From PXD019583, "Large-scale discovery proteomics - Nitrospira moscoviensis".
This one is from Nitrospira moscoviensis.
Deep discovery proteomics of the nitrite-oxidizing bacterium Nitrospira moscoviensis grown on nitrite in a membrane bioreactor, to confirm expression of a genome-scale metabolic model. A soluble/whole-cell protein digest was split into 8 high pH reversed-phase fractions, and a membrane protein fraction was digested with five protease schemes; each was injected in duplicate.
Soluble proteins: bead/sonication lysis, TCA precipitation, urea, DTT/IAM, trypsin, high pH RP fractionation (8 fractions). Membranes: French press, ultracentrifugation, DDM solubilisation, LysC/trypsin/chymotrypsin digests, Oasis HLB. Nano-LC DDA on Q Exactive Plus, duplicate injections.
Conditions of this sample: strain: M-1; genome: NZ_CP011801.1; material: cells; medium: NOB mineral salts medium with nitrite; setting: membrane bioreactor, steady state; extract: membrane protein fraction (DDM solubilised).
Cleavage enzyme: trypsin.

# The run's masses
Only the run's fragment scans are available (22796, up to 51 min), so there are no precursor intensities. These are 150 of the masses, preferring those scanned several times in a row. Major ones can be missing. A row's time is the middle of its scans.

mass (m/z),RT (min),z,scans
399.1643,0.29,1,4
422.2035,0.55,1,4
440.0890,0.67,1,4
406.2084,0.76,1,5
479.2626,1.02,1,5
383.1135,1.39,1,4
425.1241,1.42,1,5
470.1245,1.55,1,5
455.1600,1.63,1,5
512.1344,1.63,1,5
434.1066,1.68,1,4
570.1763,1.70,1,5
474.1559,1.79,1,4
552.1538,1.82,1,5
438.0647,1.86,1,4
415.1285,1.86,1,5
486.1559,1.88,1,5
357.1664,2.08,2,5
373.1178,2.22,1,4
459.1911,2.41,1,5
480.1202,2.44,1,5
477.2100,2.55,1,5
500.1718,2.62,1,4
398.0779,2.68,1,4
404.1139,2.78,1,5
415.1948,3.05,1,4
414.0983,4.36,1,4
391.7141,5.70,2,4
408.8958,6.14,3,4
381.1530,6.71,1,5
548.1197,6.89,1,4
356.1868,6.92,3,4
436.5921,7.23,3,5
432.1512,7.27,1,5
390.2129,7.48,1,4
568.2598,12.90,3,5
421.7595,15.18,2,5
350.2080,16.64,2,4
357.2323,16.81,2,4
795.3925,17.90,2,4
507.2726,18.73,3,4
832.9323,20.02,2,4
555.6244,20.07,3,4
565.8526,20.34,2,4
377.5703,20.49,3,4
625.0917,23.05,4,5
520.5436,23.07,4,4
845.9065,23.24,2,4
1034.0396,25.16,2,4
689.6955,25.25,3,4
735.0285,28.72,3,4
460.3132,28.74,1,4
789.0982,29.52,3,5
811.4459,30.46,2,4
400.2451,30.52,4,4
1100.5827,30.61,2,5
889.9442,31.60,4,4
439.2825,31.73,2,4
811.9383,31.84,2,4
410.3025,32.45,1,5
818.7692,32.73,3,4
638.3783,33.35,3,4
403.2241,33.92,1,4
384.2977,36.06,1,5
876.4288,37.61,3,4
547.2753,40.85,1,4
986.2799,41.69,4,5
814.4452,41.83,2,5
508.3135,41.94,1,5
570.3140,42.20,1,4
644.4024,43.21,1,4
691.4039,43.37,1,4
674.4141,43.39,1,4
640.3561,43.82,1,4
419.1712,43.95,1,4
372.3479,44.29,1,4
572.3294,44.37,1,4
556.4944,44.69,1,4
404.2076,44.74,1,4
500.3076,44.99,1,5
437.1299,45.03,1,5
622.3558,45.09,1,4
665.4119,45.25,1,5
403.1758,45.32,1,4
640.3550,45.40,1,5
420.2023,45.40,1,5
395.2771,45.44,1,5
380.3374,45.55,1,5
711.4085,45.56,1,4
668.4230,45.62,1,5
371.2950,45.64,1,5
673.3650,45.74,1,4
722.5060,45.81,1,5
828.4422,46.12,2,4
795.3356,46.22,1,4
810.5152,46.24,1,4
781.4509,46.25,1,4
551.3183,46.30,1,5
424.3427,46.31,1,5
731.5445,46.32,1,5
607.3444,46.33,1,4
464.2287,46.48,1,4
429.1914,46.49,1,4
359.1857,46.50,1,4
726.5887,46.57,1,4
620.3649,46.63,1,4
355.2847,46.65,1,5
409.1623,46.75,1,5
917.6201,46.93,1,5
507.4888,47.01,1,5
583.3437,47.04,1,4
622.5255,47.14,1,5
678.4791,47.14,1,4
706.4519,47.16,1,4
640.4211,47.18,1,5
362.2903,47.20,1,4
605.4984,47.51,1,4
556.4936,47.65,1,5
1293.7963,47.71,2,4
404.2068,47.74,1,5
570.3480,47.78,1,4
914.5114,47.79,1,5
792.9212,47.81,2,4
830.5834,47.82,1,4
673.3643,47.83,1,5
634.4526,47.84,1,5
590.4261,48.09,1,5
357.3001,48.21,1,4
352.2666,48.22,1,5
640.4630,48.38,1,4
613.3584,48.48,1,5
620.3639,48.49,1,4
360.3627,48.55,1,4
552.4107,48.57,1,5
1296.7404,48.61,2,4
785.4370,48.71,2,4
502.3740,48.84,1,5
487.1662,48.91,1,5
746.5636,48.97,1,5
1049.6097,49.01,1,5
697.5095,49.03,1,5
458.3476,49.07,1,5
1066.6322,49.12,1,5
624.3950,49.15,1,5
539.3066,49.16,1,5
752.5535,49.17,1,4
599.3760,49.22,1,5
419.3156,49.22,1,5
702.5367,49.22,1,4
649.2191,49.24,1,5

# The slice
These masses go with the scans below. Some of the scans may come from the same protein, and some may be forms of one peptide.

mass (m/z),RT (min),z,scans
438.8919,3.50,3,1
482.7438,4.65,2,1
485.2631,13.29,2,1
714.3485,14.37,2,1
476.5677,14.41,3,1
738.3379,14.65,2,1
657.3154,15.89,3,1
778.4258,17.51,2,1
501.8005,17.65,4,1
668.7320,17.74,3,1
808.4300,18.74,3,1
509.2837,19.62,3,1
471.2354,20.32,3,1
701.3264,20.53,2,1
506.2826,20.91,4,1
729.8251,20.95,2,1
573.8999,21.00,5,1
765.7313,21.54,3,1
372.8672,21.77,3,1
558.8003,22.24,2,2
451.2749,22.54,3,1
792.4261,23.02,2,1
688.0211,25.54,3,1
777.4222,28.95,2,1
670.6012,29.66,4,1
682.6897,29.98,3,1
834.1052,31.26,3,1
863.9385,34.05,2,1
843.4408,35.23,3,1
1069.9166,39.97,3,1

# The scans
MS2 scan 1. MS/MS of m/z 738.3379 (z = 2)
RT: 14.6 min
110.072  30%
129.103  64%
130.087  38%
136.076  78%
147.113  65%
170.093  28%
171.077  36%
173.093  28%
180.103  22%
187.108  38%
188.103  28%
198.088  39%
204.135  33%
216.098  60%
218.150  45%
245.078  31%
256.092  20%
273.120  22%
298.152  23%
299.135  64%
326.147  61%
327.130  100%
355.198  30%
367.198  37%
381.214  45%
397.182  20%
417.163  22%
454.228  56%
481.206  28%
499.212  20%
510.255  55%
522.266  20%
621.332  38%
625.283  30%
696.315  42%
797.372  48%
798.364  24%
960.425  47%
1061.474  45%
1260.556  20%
Assigned peaks: y1+ at 147.113, y2+ at 218.150, y3+ at 381.214, y4+ at 510.255, y5+ at 625.283, y6+ at 696.315, y7+ at 797.372, y8+ at 960.425, y9+ at 1061.474, y12+ at 1260.556, b2+ at 216.098, b3+ at 273.120, y1-H2O+ at 129.103, y1-NH3+ at 130.087, b2-H2O+ at 198.088, b3-NH3+ at 256.092, b4-H2O+ at 326.147, b4-NH3+ at 327.130, b5-H2O+ at 397.182, b6-NH3+ at 499.212, a2+ at 188.103, internal AT at 173.093, internal DE at 245.078, internal TADE at 417.163, imm Y at 136.076
Putative peptide: QSGAATYTADEYAK
Certainty: 99%
Source protein: DUF4398 domain-containing protein (NITMOv2_0279, A0A0K2G6Y9)

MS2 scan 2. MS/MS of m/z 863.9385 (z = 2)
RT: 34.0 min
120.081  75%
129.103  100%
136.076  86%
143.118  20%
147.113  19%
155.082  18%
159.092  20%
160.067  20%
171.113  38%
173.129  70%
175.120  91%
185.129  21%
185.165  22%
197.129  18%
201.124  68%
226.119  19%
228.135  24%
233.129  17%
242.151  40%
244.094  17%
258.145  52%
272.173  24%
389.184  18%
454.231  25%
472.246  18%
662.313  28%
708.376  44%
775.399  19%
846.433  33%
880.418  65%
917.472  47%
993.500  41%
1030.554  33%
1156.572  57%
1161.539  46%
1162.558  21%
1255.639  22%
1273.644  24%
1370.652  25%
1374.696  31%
Assigned peaks: y1+ at 175.120, y6+ at 708.376, y8+ at 880.418, y9+ at 993.500, y10+ at 1156.572, y11+ at 1255.639, y12+ at 1370.652, b2+ at 201.124, b3+ at 258.145, b5+ at 472.246, b5-H2O+ at 454.231, a2+ at 173.129, internal LG-CO at 143.118, internal LG at 171.113, internal GDA at 244.094, imm F at 120.081, imm Y at 136.076
Putative peptide: SLGVDVYIGDATFVDR
Certainty: 99%
Source protein: Putative Mercuric reductase (NITMOv2_1011, A0A0K2G917)

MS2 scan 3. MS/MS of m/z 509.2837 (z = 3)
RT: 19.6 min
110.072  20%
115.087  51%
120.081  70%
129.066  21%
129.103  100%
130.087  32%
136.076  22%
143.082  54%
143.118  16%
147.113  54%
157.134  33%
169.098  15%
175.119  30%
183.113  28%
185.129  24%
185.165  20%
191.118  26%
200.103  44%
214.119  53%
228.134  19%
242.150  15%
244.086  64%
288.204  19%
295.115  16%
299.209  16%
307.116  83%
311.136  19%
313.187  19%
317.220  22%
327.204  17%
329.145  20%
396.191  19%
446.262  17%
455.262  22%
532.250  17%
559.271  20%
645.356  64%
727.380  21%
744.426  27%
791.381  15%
Assigned peaks: y1+ at 147.113, y3+ at 317.220, y4+ at 446.262, y6+ at 645.356, y7+ at 744.426, b2+ at 143.082, b3+ at 214.119, b4+ at 327.204, b5+ at 455.262, y1-H2O+ at 129.103, y1-NH3+ at 130.087, y3-H2O+ at 299.209, a2+ at 115.087, internal AQE-H2O at 311.136, internal ALQ at 313.187, internal AQE at 329.145
Putative peptide: AAALQAQQVAQEAVK
Certainty: 99%
Source protein: DUF4398 domain-containing protein (NITMOv2_0279, A0A0K2G6Y9)

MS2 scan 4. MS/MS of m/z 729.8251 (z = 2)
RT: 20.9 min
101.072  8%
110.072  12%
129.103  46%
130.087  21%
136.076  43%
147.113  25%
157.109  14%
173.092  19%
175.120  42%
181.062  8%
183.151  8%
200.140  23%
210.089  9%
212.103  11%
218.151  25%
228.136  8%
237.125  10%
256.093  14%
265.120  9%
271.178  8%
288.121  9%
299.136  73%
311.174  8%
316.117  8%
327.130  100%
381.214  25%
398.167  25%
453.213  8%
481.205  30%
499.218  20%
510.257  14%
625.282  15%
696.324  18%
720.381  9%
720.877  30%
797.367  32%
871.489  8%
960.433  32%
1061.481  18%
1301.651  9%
Against scan 1, the neutral mass is about 17.03 Da lighter. Recurring here: scan 1's y2+, y3+, y4+, y5+, y6+, y7+, y8+ and y9+. Shifted by that mass: that scan's b3+ to 256.093.
Assigned peaks: y1+ at 147.113, y2+ at 218.151, y3+ at 381.214, y4+ at 510.257, y5+ at 625.282, y6+ at 696.324, y7+ at 797.367, y8+ at 960.433, y9+ at 1061.481, b3+ at 256.093, b4+ at 327.130, b5+ at 398.167, b6+ at 499.218, y1-H2O+ at 129.103, y1-NH3+ at 130.087, y2-H2O+ at 200.140, b2-H2O+ at 181.062, b6-H2O+ at 481.205, a4+ at 299.136, internal AT at 173.092, internal TY-CO at 237.125, internal TY at 265.120, internal TAD at 288.121, imm Q at 101.072, imm Y at 136.076
Putative peptide: [Gln->pyro-Glu]-QSGAATYTADEYAK
Certainty: 99%
Source protein: DUF4398 domain-containing protein (NITMOv2_0279, A0A0K2G6Y9)

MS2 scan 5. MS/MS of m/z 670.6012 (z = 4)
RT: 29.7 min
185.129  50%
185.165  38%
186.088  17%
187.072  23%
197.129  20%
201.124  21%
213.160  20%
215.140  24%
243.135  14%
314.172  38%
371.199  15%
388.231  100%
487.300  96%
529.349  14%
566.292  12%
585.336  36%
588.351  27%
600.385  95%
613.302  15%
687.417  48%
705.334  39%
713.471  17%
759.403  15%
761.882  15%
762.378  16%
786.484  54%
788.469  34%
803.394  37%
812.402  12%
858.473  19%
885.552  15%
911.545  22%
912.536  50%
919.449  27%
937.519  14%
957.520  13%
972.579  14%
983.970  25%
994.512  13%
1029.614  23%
Assigned peaks: y4+ at 388.231, y5+ at 487.300, y6+ at 600.385, y7+ at 713.471, b5+ at 585.336, b9+ at 994.512, b10++ at 566.292, b12++ at 705.334, b13++ at 761.882, b14++ at 812.402, b16++ at 919.449, b16+++ at 613.302, b17++ at 983.970, b14-H2O++ at 803.394, internal LV-CO at 185.165, internal GQ at 186.088, internal LT-H2O at 197.129, internal TV at 201.124, internal LV at 213.160, internal LT at 215.140, internal EI at 243.135, b13++ iso1 at 762.378
Putative peptide: RLTVDSHGQHYDLTVDEILVGVGR
Certainty: 99%
Source protein: Putative Mercuric reductase (NITMOv2_1011, A0A0K2G917)

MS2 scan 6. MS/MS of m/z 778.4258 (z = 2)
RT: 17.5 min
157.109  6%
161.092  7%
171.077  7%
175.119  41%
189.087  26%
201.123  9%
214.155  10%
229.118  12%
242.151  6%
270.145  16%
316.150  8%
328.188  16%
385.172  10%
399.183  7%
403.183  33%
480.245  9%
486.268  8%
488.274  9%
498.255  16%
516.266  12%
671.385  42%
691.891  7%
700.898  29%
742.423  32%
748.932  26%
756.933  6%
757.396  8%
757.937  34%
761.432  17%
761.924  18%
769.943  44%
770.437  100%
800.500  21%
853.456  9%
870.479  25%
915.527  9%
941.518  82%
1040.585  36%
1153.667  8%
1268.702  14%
Assigned peaks: y1+ at 175.119, y6+ at 671.385, y7+ at 742.423, y8+ at 870.479, y9+ at 941.518, y10+ at 1040.585, y11+ at 1153.667, y12+ at 1268.702, b2+ at 189.087, b4+ at 403.183, b5+ at 516.266, y1-H2O+ at 157.109, y8-NH3+ at 853.456, b2-H2O+ at 171.077, b3-H2O+ at 270.145, b4-H2O+ at 385.172, b5-H2O+ at 498.255, a2+ at 161.092, a5+ at 488.274, internal TV at 201.123, internal DL at 229.118, internal TVD at 316.150, internal VDL at 328.188
Putative peptide: STVDLVAQAPVGKDR
Certainty: 99%
Source protein: DUF4398 domain-containing protein (NITMOv2_0279, A0A0K2G6Y9)
Likely also present: RLSERDQLIGTLR, charge 2, m/z 778.95; its peaks: b4+ at 486.268, b6+ at 757.396, y7+ at 800.500, y8+ at 915.527

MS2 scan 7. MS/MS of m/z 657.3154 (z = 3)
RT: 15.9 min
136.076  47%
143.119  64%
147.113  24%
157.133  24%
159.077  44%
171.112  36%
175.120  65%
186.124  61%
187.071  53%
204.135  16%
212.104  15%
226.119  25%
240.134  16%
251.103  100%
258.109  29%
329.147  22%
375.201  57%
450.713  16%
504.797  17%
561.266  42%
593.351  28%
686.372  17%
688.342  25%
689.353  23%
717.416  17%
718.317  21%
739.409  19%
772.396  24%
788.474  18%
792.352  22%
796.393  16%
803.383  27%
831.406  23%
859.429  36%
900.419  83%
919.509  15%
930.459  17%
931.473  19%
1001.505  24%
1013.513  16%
Assigned peaks: y1+ at 175.120, y3+ at 375.201, y5+ at 561.266, y6+ at 689.353, b7+ at 792.352, y7-CH4SO+ at 772.396, y8-CH4SO+ at 859.429, y10-CH4SO+ at 1001.505, a2+ at 251.103, internal ADA at 258.109, internal AEQ at 329.147, imm Y at 136.076
Putative peptide: DYGKAEQLAASM[Oxidation]KADAER
Certainty: 90%
Source protein: DUF4398 domain-containing protein (NITMOv2_0279, A0A0K2G6Y9)

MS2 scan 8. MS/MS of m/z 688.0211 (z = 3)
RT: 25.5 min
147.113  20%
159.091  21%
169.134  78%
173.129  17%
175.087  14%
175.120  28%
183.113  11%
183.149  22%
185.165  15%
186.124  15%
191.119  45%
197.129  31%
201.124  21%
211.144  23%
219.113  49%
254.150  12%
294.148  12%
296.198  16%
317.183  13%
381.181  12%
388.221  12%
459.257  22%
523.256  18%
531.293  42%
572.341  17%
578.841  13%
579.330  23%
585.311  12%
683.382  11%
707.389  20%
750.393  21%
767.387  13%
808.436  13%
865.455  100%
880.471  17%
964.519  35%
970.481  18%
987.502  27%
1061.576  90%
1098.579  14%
Assigned peaks: y1+ at 147.113, y2+ at 294.148, y3+ at 381.181, y5+ at 523.256, b2+ at 219.113, b6+ at 750.393, b8+ at 970.481, b9+ at 1098.579, b10++ at 585.311, y3-CH4SO+ at 317.183, y4-CH4SO+ at 388.221, y5-CH4SO+ at 459.257, y6-CH4SO+ at 572.341, a2+ at 191.119
Putative peptide: FALFRDYGKAEQLAASM[Oxidation]K
Certainty: 99%
Source protein: DUF4398 domain-containing protein (NITMOv2_0279, A0A0K2G6Y9)

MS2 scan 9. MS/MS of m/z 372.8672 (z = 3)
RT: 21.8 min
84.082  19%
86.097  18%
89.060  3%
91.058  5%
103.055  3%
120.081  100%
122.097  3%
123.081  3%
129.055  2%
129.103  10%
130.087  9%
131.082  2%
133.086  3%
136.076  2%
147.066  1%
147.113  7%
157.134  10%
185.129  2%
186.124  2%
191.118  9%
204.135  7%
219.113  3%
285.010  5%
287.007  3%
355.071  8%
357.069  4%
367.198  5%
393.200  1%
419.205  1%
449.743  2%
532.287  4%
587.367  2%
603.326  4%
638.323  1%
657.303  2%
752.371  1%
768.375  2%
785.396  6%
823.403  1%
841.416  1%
Assigned peaks: y1+ at 147.113, y2+ at 204.135, y3+ at 367.198, y5+ at 638.323, y6+ at 785.396, y6++ at 393.200, y7++ at 449.743, b2+ at 219.113, y1-H2O+ at 129.103, y1-NH3+ at 130.087, y2-H2O+ at 186.124, y6-NH3+ at 768.375, a2+ at 191.118, internal AL-CO at 157.134, internal AL at 185.129, internal FRD at 419.205, internal LFRD at 532.287, imm K-NH3 at 84.082, imm L/I at 86.097, imm F at 120.081, imm Y at 136.076
Putative peptide: FALFRDYGK
Certainty: 99%
Source protein: DUF4398 domain-containing protein (NITMOv2_0279, A0A0K2G6Y9)

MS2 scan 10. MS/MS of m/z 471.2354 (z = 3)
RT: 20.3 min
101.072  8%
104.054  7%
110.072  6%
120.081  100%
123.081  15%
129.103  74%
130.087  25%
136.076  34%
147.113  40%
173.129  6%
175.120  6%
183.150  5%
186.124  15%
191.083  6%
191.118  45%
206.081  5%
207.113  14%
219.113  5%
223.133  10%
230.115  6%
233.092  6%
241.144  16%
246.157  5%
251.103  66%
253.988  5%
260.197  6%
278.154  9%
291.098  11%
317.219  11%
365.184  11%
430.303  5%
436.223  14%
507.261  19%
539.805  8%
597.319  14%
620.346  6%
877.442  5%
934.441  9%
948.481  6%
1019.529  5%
Assigned peaks: y1+ at 147.113, y2+ at 278.154, y3+ at 365.184, y4+ at 436.223, y5+ at 507.261, y6+ at 620.346, y8+ at 877.442, y9+ at 948.481, y1-H2O+ at 129.103, y1-NH3+ at 130.087, a2+ at 251.103, internal AAS at 230.115, imm Q at 101.072, imm M at 104.054, imm Y at 136.076
Putative peptide: DYGKAEQLAASMK
Certainty: 99%
Source protein: DUF4398 domain-containing protein (NITMOv2_0279, A0A0K2G6Y9)

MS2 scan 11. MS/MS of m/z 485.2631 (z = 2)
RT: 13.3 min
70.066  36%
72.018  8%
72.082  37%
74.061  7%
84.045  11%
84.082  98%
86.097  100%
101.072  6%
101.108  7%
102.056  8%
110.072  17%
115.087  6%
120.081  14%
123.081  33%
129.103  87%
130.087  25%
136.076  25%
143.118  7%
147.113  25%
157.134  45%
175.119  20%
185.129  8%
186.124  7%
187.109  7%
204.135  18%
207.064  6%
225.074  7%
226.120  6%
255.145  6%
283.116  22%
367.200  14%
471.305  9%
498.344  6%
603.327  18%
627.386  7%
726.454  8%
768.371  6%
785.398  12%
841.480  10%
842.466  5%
Relative to scan 9, this peptide measures about 147.07 Da lighter. The peaks in common include that scan's y1+, y2+, y3+ and y6+.
Assigned peaks: y1+ at 147.113, y2+ at 204.135, y3+ at 367.200, y6+ at 785.398, b2+ at 185.129, b5+ at 603.327, y1-H2O+ at 129.103, y1-NH3+ at 130.087, y2-H2O+ at 186.124, y2-NH3+ at 187.109, y6-NH3+ at 768.371, a2+ at 157.134, imm K-NH3 at 84.082, imm L/I at 86.097, imm K at 101.108, imm F at 120.081, imm Y at 136.076
Putative peptide: ALFRDYGK
Certainty: 98%
Source protein: DUF4398 domain-containing protein (NITMOv2_0279, A0A0K2G6Y9)

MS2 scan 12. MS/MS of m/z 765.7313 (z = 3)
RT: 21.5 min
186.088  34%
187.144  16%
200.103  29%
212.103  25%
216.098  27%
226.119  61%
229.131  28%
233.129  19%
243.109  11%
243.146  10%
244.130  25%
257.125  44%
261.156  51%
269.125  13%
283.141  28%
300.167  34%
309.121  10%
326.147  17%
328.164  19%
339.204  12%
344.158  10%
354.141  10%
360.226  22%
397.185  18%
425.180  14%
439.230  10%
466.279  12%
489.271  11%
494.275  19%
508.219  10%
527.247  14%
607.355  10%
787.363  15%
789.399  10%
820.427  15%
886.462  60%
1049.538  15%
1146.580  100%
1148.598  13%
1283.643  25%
Assigned peaks: y2+ at 261.156, y3+ at 360.226, y4+ at 489.271, y8+ at 886.462, y9+ at 1049.538, y10+ at 1146.580, y11+ at 1283.643, y15++ at 820.427, b3+ at 200.103, b4+ at 257.125, b5+ at 328.164, y2-H2O+ at 243.146, y2-NH3+ at 244.130, b6-NH3+ at 425.180, a4+ at 229.131, a5+ at 300.167, internal AN at 186.088, internal NT at 216.098, internal GAN at 243.109, internal GANT at 344.158, internal PTQAE at 527.247
Putative peptide: AGAGANTIAATIHPYPTQAEVNK
Certainty: 99%
Source protein: Putative Mercuric reductase (NITMOv2_1011, A0A0K2G917)

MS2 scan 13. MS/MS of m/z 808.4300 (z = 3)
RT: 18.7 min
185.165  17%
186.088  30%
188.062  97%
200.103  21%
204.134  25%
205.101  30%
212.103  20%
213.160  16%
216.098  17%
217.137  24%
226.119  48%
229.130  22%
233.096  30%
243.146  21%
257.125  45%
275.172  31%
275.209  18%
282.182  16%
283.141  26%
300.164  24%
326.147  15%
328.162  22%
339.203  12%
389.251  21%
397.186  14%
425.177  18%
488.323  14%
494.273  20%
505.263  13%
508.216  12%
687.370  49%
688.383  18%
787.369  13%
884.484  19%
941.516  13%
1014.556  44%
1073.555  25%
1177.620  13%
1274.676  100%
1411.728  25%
Relative to scan 12, the neutral mass is about 128.10 Da heavier. Shared peaks include that scan's b3+, b4+ and b5+. Shifted by that mass: that scan's y2+ to 389.251 (y3+ here), y3+ to 488.323 (y4+ here), y8+ to 1014.556 (y9+ here), y9+ to 1177.620 (y10+ here), y10+ to 1274.676 (y11+ here).
Assigned peaks: y2+ at 275.209, y3+ at 389.251, y4+ at 488.323, y9+ at 1014.556, y10+ at 1177.620, y11+ at 1274.676, y12+ at 1411.728, b3+ at 200.103, b4+ at 257.125, b5+ at 328.162, b6-NH3+ at 425.177, a4+ at 229.130, a5+ at 300.164, internal GAG at 186.088
Putative peptide: AGAGANTIAATIHPYPTQAEVNKK
Certainty: 90%
Source protein: Putative Mercuric reductase (NITMOv2_1011, A0A0K2G917)

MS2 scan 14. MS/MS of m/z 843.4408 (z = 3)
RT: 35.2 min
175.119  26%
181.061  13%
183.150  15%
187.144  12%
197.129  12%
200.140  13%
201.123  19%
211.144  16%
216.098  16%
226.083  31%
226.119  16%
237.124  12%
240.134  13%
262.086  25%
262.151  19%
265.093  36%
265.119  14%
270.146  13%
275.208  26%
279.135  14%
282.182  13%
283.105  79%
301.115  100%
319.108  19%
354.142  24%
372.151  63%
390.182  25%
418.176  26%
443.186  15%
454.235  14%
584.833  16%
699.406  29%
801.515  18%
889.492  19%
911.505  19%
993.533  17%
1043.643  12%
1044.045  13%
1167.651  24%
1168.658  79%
Assigned peaks: y2+ at 275.208, y8+ at 801.515, y10+ at 1043.643, y17++ at 911.505, b3+ at 301.115, b4+ at 372.151, b5+ at 443.186, b2-H2O+ at 226.083, b3-H2O+ at 283.105, b4-H2O+ at 354.142, a2+ at 216.098, internal AK at 200.140, internal TY-CO at 237.124, internal TY at 265.119
Putative peptide: [Formyl]-QSGAATYTADEYAKLEGTLAALKK
Certainty: 40%
Other possibilities: anything else [60%]
Source protein: DUF4398 domain-containing protein (NITMOv2_0279, A0A0K2G6Y9), if the peptide is right

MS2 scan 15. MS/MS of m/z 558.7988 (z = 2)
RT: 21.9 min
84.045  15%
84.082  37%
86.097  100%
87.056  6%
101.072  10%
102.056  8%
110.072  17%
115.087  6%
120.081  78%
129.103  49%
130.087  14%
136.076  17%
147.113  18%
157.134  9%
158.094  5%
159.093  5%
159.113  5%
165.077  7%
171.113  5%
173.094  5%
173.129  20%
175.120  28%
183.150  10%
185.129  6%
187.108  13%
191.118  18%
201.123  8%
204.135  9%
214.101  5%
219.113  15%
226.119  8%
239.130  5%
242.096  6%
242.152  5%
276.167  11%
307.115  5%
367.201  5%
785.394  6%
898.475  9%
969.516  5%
Same neutral mass as scan 9, at another charge and at about the same time. The peaks in common include that scan's b2+, y1+, y2+, y3+ and y6+.
Assigned peaks: y1+ at 147.113, y2+ at 204.135, y3+ at 367.201, y6+ at 785.394, y7+ at 898.475, y8+ at 969.516, b2+ at 219.113, y1-H2O+ at 129.103, y1-NH3+ at 130.087, y2-NH3+ at 187.108, a2+ at 191.118, internal AL-CO at 157.134, internal AL at 185.129, imm K-NH3 at 84.082, imm L/I at 86.097, imm F at 120.081, imm Y at 136.076
Putative peptide: FALFRDYGK
Certainty: 99%
Source protein: DUF4398 domain-containing protein (NITMOv2_0279, A0A0K2G6Y9)

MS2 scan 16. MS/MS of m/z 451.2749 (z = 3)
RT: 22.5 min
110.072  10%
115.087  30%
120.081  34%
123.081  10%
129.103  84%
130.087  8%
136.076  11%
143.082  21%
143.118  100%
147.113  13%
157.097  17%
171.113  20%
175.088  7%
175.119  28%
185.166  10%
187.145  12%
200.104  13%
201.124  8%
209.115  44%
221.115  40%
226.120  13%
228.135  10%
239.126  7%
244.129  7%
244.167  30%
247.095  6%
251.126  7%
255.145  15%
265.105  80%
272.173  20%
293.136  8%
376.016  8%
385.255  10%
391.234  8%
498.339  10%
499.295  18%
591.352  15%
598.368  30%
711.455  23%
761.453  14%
Assigned peaks: y1+ at 175.119, y2+ at 272.173, y3+ at 385.255, y4+ at 499.295, y5+ at 598.368, y6+ at 711.455, y11++ at 591.352, b2+ at 171.113, b3+ at 228.135, y2-NH3+ at 255.145, a2+ at 143.118
Putative peptide: GIGVADKIVNLPR
Certainty: 99%
Source protein: Peptidyl-prolyl cis-trans isomerase (ppiA, A0A0K2G8B9)

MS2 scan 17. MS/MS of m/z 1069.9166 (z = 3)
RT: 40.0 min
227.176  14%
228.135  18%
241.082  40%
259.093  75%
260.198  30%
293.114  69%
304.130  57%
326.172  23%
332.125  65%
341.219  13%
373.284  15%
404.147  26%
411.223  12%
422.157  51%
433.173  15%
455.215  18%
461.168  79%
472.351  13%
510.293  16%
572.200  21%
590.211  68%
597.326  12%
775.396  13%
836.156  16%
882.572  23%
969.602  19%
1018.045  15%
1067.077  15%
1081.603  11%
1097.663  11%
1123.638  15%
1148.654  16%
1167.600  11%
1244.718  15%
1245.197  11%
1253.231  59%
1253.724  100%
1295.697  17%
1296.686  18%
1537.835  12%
Assigned peaks: y2+ at 260.198, y3+ at 373.284, y4+ at 472.351, y8+ at 882.572, y9+ at 969.602, y10+ at 1097.663, y22++ at 1253.231, b3+ at 332.125, b4+ at 461.168, b5+ at 590.211, y22-NH3++ at 1244.718, b5-H2O+ at 572.200, a3+ at 304.130, a4+ at 433.173, internal IL at 227.176, internal EE-H2O at 241.082, internal EE at 259.093, internal YE at 293.114, internal PLD at 326.172, internal YEE-H2O at 404.147, internal PLAE at 411.223, internal YEE at 422.157, internal PLDE at 455.215, internal PLAEV at 510.293, y22++ iso1 at 1253.724
Putative peptide: [Gln->pyro-Glu]-QGYEELPLDELQDRLSKLQSPLAEVILK
Certainty: 90%
Source protein: Uncharacterized protein (NITMOv2_3174, A0A0K2GF39)

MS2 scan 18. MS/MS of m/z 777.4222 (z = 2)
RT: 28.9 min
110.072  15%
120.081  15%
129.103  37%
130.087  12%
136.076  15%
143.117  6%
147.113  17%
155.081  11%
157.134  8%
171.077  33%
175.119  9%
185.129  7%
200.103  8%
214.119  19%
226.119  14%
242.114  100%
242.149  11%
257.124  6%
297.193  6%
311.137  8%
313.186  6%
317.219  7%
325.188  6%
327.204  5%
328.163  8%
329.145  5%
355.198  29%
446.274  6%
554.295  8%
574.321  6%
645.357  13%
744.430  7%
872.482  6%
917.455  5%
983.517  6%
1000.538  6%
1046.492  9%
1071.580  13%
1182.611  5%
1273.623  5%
Compared with scan 3, the neutral mass is about 28.00 Da heavier. Shared peaks include that scan's y1+, y3+, y6+ and y7+. Moved by the same mass: scan 3's b2+ to 171.077, b3+ to 242.114, b4+ to 355.198.
Assigned peaks: y1+ at 147.113, y3+ at 317.219, y5+ at 574.321, y6+ at 645.357, y7+ at 744.430, y8+ at 872.482, y9+ at 1000.538, y10+ at 1071.580, b2+ at 171.077, b3+ at 242.114, b4+ at 355.198, b6+ at 554.295, y1-H2O+ at 129.103, y1-NH3+ at 130.087, y9-NH3+ at 983.517, y11-NH3+ at 1182.611, a3+ at 214.119, a4+ at 327.204, internal AL-CO at 157.134, internal AL at 185.129, internal QA at 200.103, internal LQ at 242.149, internal QQ at 257.124, internal AQE-H2O at 311.137, internal ALQ at 313.186, internal QAQ at 328.163, internal AQE at 329.145
Putative peptide: [Formyl]-AAALQAQQVAQEAVK
Certainty: 90%
Source protein: DUF4398 domain-containing protein (NITMOv2_0279, A0A0K2G6Y9)

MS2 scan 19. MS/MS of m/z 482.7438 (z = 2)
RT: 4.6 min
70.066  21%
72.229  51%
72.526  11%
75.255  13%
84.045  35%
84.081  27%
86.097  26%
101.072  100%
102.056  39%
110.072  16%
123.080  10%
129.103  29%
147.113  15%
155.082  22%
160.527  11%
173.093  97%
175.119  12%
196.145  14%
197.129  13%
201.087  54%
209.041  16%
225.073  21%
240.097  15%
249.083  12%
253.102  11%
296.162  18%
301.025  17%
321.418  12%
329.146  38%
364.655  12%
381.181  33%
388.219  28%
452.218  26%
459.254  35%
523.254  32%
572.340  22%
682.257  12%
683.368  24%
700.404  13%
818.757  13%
Against scan 8, this peptide measures about 1097.57 Da lighter. Shared peaks include scan 8's y1+, y3+ and y5+.
Assigned peaks: y1+ at 147.113, y3+ at 381.181, y4+ at 452.218, y5+ at 523.254, b2+ at 201.087, b3+ at 329.146, y1-H2O+ at 129.103, y4-CH4SO+ at 388.219, y5-CH4SO+ at 459.254, y6-CH4SO+ at 572.340, y7-CH4SO+ at 700.404, a2+ at 173.093, imm E-H2O at 84.045, imm K-NH3 at 84.081, imm L/I at 86.097, imm Q at 101.072, imm E at 102.056
Putative peptide: AEQLAASM[Oxidation]K
Certainty: 99%
Source protein: DUF4398 domain-containing protein (NITMOv2_0279, A0A0K2G6Y9)

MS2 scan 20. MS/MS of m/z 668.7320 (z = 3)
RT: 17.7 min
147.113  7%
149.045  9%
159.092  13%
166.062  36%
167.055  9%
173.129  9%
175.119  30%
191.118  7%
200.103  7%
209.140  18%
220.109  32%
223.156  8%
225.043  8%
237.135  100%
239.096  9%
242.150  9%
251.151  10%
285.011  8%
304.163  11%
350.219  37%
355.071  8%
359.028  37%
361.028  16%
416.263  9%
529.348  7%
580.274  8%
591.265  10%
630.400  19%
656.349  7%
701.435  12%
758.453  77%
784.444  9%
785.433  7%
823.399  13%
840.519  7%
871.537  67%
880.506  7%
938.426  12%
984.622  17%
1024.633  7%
Assigned peaks: y1+ at 175.119, y4+ at 416.263, y5+ at 529.348, y6+ at 630.400, y7+ at 701.435, y8+ at 758.453, y9+ at 871.537, y10+ at 984.622, b2+ at 237.135, b3+ at 350.219, a2+ at 209.140, internal HI-CO at 223.156, internal IQ at 242.150, internal HI at 251.151
Putative peptide: VHIQKGNDKILGATIVAAR
Certainty: 99%
Source protein: Putative Mercuric reductase (NITMOv2_1011, A0A0K2G917)

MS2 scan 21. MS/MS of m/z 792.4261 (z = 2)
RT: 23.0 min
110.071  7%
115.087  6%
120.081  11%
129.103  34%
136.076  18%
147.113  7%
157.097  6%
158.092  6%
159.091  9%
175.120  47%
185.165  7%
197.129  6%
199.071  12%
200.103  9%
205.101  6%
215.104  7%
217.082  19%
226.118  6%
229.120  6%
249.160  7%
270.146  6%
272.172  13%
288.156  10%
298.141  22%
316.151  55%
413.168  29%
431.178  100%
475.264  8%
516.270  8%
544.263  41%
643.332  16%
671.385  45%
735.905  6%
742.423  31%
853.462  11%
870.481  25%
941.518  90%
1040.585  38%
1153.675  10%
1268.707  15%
Compared with scan 6, this peptide measures about 28.00 Da heavier. Recurring here: scan 6's y1+, y6+, y7+, y8+, y9+, y10+, y11+ and y12+. Moved by the same mass: scan 6's b2+ to 217.082, b4+ to 431.178, b5+ to 544.263.
Assigned peaks: y1+ at 175.120, y4+ at 475.264, y6+ at 671.385, y7+ at 742.423, y8+ at 870.481, y9+ at 941.518, y10+ at 1040.585, y11+ at 1153.675, y12+ at 1268.707, b2+ at 217.082, b3+ at 316.151, b4+ at 431.178, b5+ at 544.263, b6+ at 643.332, y1-NH3+ at 158.092, y8-NH3+ at 853.462, b2-H2O+ at 199.071, b3-H2O+ at 298.141, b4-H2O+ at 413.168, a3+ at 288.156, a5+ at 516.270, internal VG-CO at 129.103, internal VG at 157.097, internal PV at 197.129, internal AQ at 200.103, internal VD at 215.104, internal DL at 229.120
Putative peptide: [Formyl]-STVDLVAQAPVGKDR
Certainty: 85%
Other possibilities: anything else [15%]
Source protein: DUF4398 domain-containing protein (NITMOv2_0279, A0A0K2G6Y9)

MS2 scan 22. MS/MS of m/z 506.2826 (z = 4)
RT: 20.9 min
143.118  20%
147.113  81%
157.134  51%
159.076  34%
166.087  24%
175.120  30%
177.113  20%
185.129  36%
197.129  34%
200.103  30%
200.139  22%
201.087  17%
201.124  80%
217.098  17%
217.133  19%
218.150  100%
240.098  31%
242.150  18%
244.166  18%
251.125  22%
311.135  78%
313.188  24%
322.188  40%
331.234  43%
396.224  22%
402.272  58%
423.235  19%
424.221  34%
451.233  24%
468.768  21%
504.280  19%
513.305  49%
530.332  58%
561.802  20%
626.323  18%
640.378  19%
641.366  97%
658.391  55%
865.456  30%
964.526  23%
Assigned peaks: y1+ at 147.113, y2+ at 218.150, y3+ at 331.234, y4+ at 402.272, y5+ at 530.332, y6+ at 658.391, b2+ at 185.129, b3+ at 322.188, b4+ at 451.233, b8+ at 865.456, b9+ at 964.526, b11++ at 561.802, b12++ at 626.323, y2-H2O+ at 200.139, y2-NH3+ at 201.124, y5-NH3+ at 513.305, y6-NH3+ at 641.366, a2+ at 157.134, a4+ at 423.235, internal SA at 159.076, internal QA at 200.103, internal AE at 201.087, internal IQ at 242.150, internal QAL at 313.188
Putative peptide: AIHEKSQAVSAEIQQALAK
Certainty: 99%
Source protein: DUF4398 domain-containing protein (NITMOv2_0279, A0A0K2G6Y9)

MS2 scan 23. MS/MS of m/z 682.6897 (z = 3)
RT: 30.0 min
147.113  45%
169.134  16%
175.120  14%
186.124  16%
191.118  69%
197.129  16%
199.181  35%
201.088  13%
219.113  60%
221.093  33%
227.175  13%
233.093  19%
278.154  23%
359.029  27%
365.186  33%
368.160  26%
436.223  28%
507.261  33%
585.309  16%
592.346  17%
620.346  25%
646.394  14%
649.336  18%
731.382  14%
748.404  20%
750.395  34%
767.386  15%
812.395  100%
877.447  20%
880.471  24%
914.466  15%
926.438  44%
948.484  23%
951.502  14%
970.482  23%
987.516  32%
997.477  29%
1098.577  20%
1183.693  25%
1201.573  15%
Against scan 8, this peptide measures about 15.99 Da lighter. Recurring here: scan 8's b2+, b6+, b8+, b9+, b10++ and y1+. Moved by the same mass: scan 8's y2+ to 278.154, y3+ to 365.186, y5+ to 507.261.
Assigned peaks: y1+ at 147.113, y2+ at 278.154, y3+ at 365.186, y4+ at 436.223, y5+ at 507.261, y6+ at 620.346, y7+ at 748.404, y8+ at 877.447, y9+ at 948.484, b2+ at 219.113, b6+ at 750.395, b8+ at 970.482, b9+ at 1098.577, b10++ at 585.309, y7-NH3+ at 731.382, a2+ at 191.118, internal GK at 186.124, internal AE at 201.088, internal YG at 221.093
Putative peptide: FALFRDYGKAEQLAASMK
Certainty: 99%
Source protein: DUF4398 domain-containing protein (NITMOv2_0279, A0A0K2G6Y9)

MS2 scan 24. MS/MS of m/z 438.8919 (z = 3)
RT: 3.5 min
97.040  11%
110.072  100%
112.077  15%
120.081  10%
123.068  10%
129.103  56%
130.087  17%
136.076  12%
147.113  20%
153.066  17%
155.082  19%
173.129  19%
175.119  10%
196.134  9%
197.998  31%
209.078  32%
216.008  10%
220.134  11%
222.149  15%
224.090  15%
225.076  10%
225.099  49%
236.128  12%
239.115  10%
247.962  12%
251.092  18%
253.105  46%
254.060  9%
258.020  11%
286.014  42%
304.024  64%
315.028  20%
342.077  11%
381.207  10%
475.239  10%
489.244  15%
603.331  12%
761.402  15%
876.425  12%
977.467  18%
Assigned peaks: y1+ at 147.113, y4+ at 603.331, y6+ at 761.402, y6++ at 381.207, y7+ at 876.425, y8+ at 977.467, y8++ at 489.244, y1-H2O+ at 129.103, y1-NH3+ at 130.087, a2+ at 173.129, imm H at 110.072, imm Y at 136.076
Putative peptide: ISHTDSAHRYK
Certainty: 99%
Source protein: Putative Mercuric reductase (NITMOv2_1011, A0A0K2G917)

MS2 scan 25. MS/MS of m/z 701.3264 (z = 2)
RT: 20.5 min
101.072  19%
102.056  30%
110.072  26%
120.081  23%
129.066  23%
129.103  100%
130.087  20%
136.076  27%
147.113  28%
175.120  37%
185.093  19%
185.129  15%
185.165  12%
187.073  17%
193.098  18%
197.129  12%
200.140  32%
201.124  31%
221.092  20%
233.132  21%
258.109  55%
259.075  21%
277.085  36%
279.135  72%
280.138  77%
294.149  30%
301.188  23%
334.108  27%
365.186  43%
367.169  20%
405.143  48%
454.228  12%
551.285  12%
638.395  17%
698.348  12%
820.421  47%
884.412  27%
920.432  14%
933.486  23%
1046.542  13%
Assigned peaks: y1+ at 147.113, y2+ at 294.149, y3+ at 365.186, y5+ at 551.285, y6+ at 698.348, y8+ at 884.412, b2+ at 129.066, b3+ at 258.109, b4+ at 405.143, y1-H2O+ at 129.103, y1-NH3+ at 130.087, y3-CH4SO+ at 301.188, y8-CH4SO+ at 820.421, b5-CH4SO+ at 454.228, a2+ at 101.072, internal GEM[Oxidation] at 334.108, imm E at 102.056, imm F at 120.081
Putative peptide: AGEM[Oxidation]IGEFSVAM[Oxidation]K
Certainty: 99%
Source protein: Putative Mercuric reductase (NITMOv2_1011, A0A0K2G917)

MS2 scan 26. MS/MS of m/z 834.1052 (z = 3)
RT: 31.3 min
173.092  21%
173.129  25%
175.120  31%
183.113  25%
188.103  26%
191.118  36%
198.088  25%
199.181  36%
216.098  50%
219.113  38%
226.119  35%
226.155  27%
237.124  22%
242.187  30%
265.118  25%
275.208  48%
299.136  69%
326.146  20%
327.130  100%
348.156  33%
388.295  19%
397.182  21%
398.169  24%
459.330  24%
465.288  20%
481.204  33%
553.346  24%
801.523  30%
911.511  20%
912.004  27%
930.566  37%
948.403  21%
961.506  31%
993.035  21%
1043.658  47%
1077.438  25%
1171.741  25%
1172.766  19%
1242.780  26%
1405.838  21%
Compared with scan 1, the neutral mass is about 1024.63 Da heavier. The peaks in common include that scan's b2+. Shifted by that mass: scan 1's y1+ to 1171.741 (y11+ here), y2+ to 1242.780 (y12+ here), y3+ to 1405.838 (y13+ here).
Assigned peaks: y2+ at 275.208, y3+ at 388.295, y4+ at 459.330, y8+ at 801.523, y9+ at 930.566, y10+ at 1043.658, y11+ at 1171.741, y12+ at 1242.780, y13+ at 1405.838, y17++ at 911.511, y18++ at 993.035, b2+ at 216.098, b2-H2O+ at 198.088, b4-H2O+ at 326.146, b4-NH3+ at 327.130, b5-H2O+ at 397.182, b5-NH3+ at 398.169, b10-H2O+ at 948.403, b11-H2O+ at 1077.438, a2+ at 188.103, internal AT at 173.092, internal TY-CO at 237.124, internal KL at 242.187, internal TY at 265.118
Putative peptide: QSGAATYTADEYAKLEGTLAALKK
Certainty: 99%
Source protein: DUF4398 domain-containing protein (NITMOv2_0279, A0A0K2G6Y9)

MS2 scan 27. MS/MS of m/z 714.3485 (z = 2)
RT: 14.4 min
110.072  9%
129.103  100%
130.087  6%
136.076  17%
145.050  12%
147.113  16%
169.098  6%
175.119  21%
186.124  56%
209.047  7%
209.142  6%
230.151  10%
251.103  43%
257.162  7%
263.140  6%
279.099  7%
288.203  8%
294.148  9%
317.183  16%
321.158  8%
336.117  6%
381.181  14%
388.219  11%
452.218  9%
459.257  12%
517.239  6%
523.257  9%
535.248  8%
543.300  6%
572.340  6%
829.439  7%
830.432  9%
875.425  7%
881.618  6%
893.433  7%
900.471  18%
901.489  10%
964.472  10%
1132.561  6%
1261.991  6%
Compared with scan 10, this peptide measures about 16.00 Da heavier. Recurring here: that scan's y1+. Shifted by that mass: scan 10's y2+ to 294.148, y3+ to 381.181, y4+ to 452.218, y5+ to 523.257, y8+ to 893.433.
Assigned peaks: y1+ at 147.113, y2+ at 294.148, y3+ at 381.181, y4+ at 452.218, y5+ at 523.257, y8+ at 893.433, y9+ at 964.472, b2+ at 279.099, b3+ at 336.117, b5+ at 535.248, y1-H2O+ at 129.103, y1-NH3+ at 130.087, y2-CH4SO+ at 230.151, y3-CH4SO+ at 317.183, y4-CH4SO+ at 388.219, y5-CH4SO+ at 459.257, y6-CH4SO+ at 572.340, y8-CH4SO+ at 829.439, y8-H2O+ at 875.425, y11-NH3+ at 1132.561, b5-H2O+ at 517.239, a2+ at 251.103, internal GKA at 257.162, imm Y at 136.076
Putative peptide: DYGKAEQLAASM[Oxidation]K
Certainty: 99%
Source protein: DUF4398 domain-containing protein (NITMOv2_0279, A0A0K2G6Y9)

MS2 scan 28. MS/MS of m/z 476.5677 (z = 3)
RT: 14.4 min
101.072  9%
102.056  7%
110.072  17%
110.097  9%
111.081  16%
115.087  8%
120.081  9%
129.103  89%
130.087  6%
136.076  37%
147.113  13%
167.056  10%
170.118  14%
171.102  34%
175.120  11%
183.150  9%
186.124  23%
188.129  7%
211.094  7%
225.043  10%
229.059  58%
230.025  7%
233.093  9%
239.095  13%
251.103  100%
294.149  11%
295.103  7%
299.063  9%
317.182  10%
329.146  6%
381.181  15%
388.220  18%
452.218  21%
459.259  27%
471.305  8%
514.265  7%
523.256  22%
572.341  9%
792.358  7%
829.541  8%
The same neutral mass as scan 27, at another charge and at about the same time. Recurring here: scan 27's y1+, y2+, y3+, y4+ and y5+.
Assigned peaks: y1+ at 147.113, y2+ at 294.149, y3+ at 381.181, y4+ at 452.218, y5+ at 523.256, b7+ at 792.358, y1-H2O+ at 129.103, y1-NH3+ at 130.087, y3-CH4SO+ at 317.182, y4-CH4SO+ at 388.220, y5-CH4SO+ at 459.259, y6-CH4SO+ at 572.341, a2+ at 251.103, internal AEQ at 329.146, imm Q at 101.072, imm E at 102.056, imm Y at 136.076
Putative peptide: DYGKAEQLAASM[Oxidation]K
Certainty: 99%
Source protein: DUF4398 domain-containing protein (NITMOv2_0279, A0A0K2G6Y9)

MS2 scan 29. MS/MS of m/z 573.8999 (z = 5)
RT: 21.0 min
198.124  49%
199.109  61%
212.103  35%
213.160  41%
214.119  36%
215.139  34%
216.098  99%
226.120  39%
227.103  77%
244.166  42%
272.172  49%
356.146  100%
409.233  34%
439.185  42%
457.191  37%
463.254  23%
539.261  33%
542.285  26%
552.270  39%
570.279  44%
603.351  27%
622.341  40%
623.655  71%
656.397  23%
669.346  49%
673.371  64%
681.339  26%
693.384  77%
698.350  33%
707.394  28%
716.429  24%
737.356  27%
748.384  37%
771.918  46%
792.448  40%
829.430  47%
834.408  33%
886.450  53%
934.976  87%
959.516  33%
Assigned peaks: y2+ at 272.172, y3+ at 409.233, y5+ at 622.341, y6+ at 693.384, y7+ at 792.448, y12++ at 707.394, y13++ at 771.918, y14++ at 829.430, y15++ at 886.450, y16++ at 934.976, y16+++ at 623.655, b2+ at 216.098, internal PEE at 356.146, internal PEET at 457.191, internal PEETL at 570.279, internal PEETLV at 669.346
Putative peptide: SQPEETLVLPNDEHNRTLVANVHPR
Certainty: 90%
Source protein: Putative Mercuric reductase (NITMOv2_1011, A0A0K2G917)

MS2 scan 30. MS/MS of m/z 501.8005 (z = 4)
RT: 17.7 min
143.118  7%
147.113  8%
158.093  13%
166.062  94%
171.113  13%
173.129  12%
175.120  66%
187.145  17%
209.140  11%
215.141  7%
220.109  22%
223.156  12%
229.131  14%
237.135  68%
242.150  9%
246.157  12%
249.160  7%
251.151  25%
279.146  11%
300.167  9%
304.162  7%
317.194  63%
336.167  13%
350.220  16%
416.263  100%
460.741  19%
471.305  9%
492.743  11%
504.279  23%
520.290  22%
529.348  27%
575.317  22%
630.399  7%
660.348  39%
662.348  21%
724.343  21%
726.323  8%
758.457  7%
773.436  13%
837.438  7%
The same neutral mass as scan 20, in a different charge state and at about the same time. Recurring here: scan 20's b2+, b3+, y1+, y4+, y5+, y6+ and y8+.
Assigned peaks: y1+ at 175.120, y2+ at 246.157, y3+ at 317.194, y4+ at 416.263, y5+ at 529.348, y6+ at 630.399, y8+ at 758.457, b2+ at 237.135, b3+ at 350.220, y1-NH3+ at 158.093, y2-NH3+ at 229.131, y3-NH3+ at 300.167, a2+ at 209.140, internal LG-CO at 143.118, internal LG at 171.113, internal TI-CO at 187.145, internal TI at 215.141, internal HI-CO at 223.156, internal IQ at 242.150, internal HI at 251.151
Putative peptide: VHIQKGNDKILGATIVAAR
Certainty: 99%
Source protein: Putative Mercuric reductase (NITMOv2_1011, A0A0K2G917)

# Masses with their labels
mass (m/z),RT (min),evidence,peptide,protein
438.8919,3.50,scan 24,ISHTDSAHRYK,Putative Mercuric reductase (A0A0K2G917)
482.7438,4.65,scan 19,AEQLAASM[Oxidation]K,DUF4398 domain-containing protein (A0A0K2G6Y9)
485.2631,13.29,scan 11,ALFRDYGK,DUF4398 domain-containing protein (A0A0K2G6Y9)
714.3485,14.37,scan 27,DYGKAEQLAASM[Oxidation]K,DUF4398 domain-containing protein (A0A0K2G6Y9)
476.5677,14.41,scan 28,DYGKAEQLAASM[Oxidation]K,DUF4398 domain-containing protein (A0A0K2G6Y9)
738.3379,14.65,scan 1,QSGAATYTADEYAK,DUF4398 domain-containing protein (A0A0K2G6Y9)
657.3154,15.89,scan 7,DYGKAEQLAASM[Oxidation]KADAER,DUF4398 domain-containing protein (A0A0K2G6Y9)
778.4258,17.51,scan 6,STVDLVAQAPVGKDR,DUF4398 domain-containing protein (A0A0K2G6Y9)
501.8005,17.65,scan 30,VHIQKGNDKILGATIVAAR,Putative Mercuric reductase (A0A0K2G917)
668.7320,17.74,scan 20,VHIQKGNDKILGATIVAAR,Putative Mercuric reductase (A0A0K2G917)
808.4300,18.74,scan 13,AGAGANTIAATIHPYPTQAEVNKK,Putative Mercuric reductase (A0A0K2G917)
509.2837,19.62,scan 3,AAALQAQQVAQEAVK,DUF4398 domain-containing protein (A0A0K2G6Y9)
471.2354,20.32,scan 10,DYGKAEQLAASMK,DUF4398 domain-containing protein (A0A0K2G6Y9)
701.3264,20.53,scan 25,AGEM[Oxidation]IGEFSVAM[Oxidation]K,Putative Mercuric reductase (A0A0K2G917)
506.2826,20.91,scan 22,AIHEKSQAVSAEIQQALAK,DUF4398 domain-containing protein (A0A0K2G6Y9)
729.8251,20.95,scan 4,[Gln->pyro-Glu]-QSGAATYTADEYAK,DUF4398 domain-containing protein (A0A0K2G6Y9)
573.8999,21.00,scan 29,SQPEETLVLPNDEHNRTLVANVHPR,Putative Mercuric reductase (A0A0K2G917)
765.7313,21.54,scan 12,AGAGANTIAATIHPYPTQAEVNK,Putative Mercuric reductase (A0A0K2G917)
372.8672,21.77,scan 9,FALFRDYGK,DUF4398 domain-containing protein (A0A0K2G6Y9)
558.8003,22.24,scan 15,FALFRDYGK,DUF4398 domain-containing protein (A0A0K2G6Y9)
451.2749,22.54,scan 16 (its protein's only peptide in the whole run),GIGVADKIVNLPR,ppiA (rests on one peptide)
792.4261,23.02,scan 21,[Formyl]-STVDLVAQAPVGKDR,DUF4398 domain-containing protein (A0A0K2G6Y9)
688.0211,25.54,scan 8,FALFRDYGKAEQLAASM[Oxidation]K,DUF4398 domain-containing protein (A0A0K2G6Y9)
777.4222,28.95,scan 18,[Formyl]-AAALQAQQVAQEAVK,DUF4398 domain-containing protein (A0A0K2G6Y9)
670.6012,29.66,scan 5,RLTVDSHGQHYDLTVDEILVGVGR,Putative Mercuric reductase (A0A0K2G917)
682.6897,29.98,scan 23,FALFRDYGKAEQLAASMK,DUF4398 domain-containing protein (A0A0K2G6Y9)
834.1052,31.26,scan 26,QSGAATYTADEYAKLEGTLAALKK,DUF4398 domain-containing protein (A0A0K2G6Y9)
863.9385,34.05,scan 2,SLGVDVYIGDATFVDR,Putative Mercuric reductase (A0A0K2G917)
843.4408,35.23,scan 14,[Formyl]-QSGAATYTADEYAKLEGTLAALKK (only a guess),"DUF4398 domain-containing protein (A0A0K2G6Y9), if the peptide is right"
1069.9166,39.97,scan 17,[Gln->pyro-Glu]-QGYEELPLDELQDRLSKLQSPLAEVILK,Uncharacterized protein (A0A0K2GF39)

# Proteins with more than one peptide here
- Scans 1, 3, 4, 6, 7, 8, 9, 10, 11, 15, 18, 19, 21, 22, 23, 26, 27 and 28: 11 peptides of DUF4398 domain-containing protein (NITMOv2_0279, A0A0K2G6Y9). These scans cover residues 41-64, 73-95, 109-138 and 176-194 of its 206 residues. Scan 14 may belong here too.
- Scans 2, 5, 12, 13, 20, 24, 25, 29 and 30: 8 peptides of Putative Mercuric reductase (NITMOv2_1011, A0A0K2G917). These scans cover residues 2-26, 127-153, 281-304 and 435-490 of its 517 residues.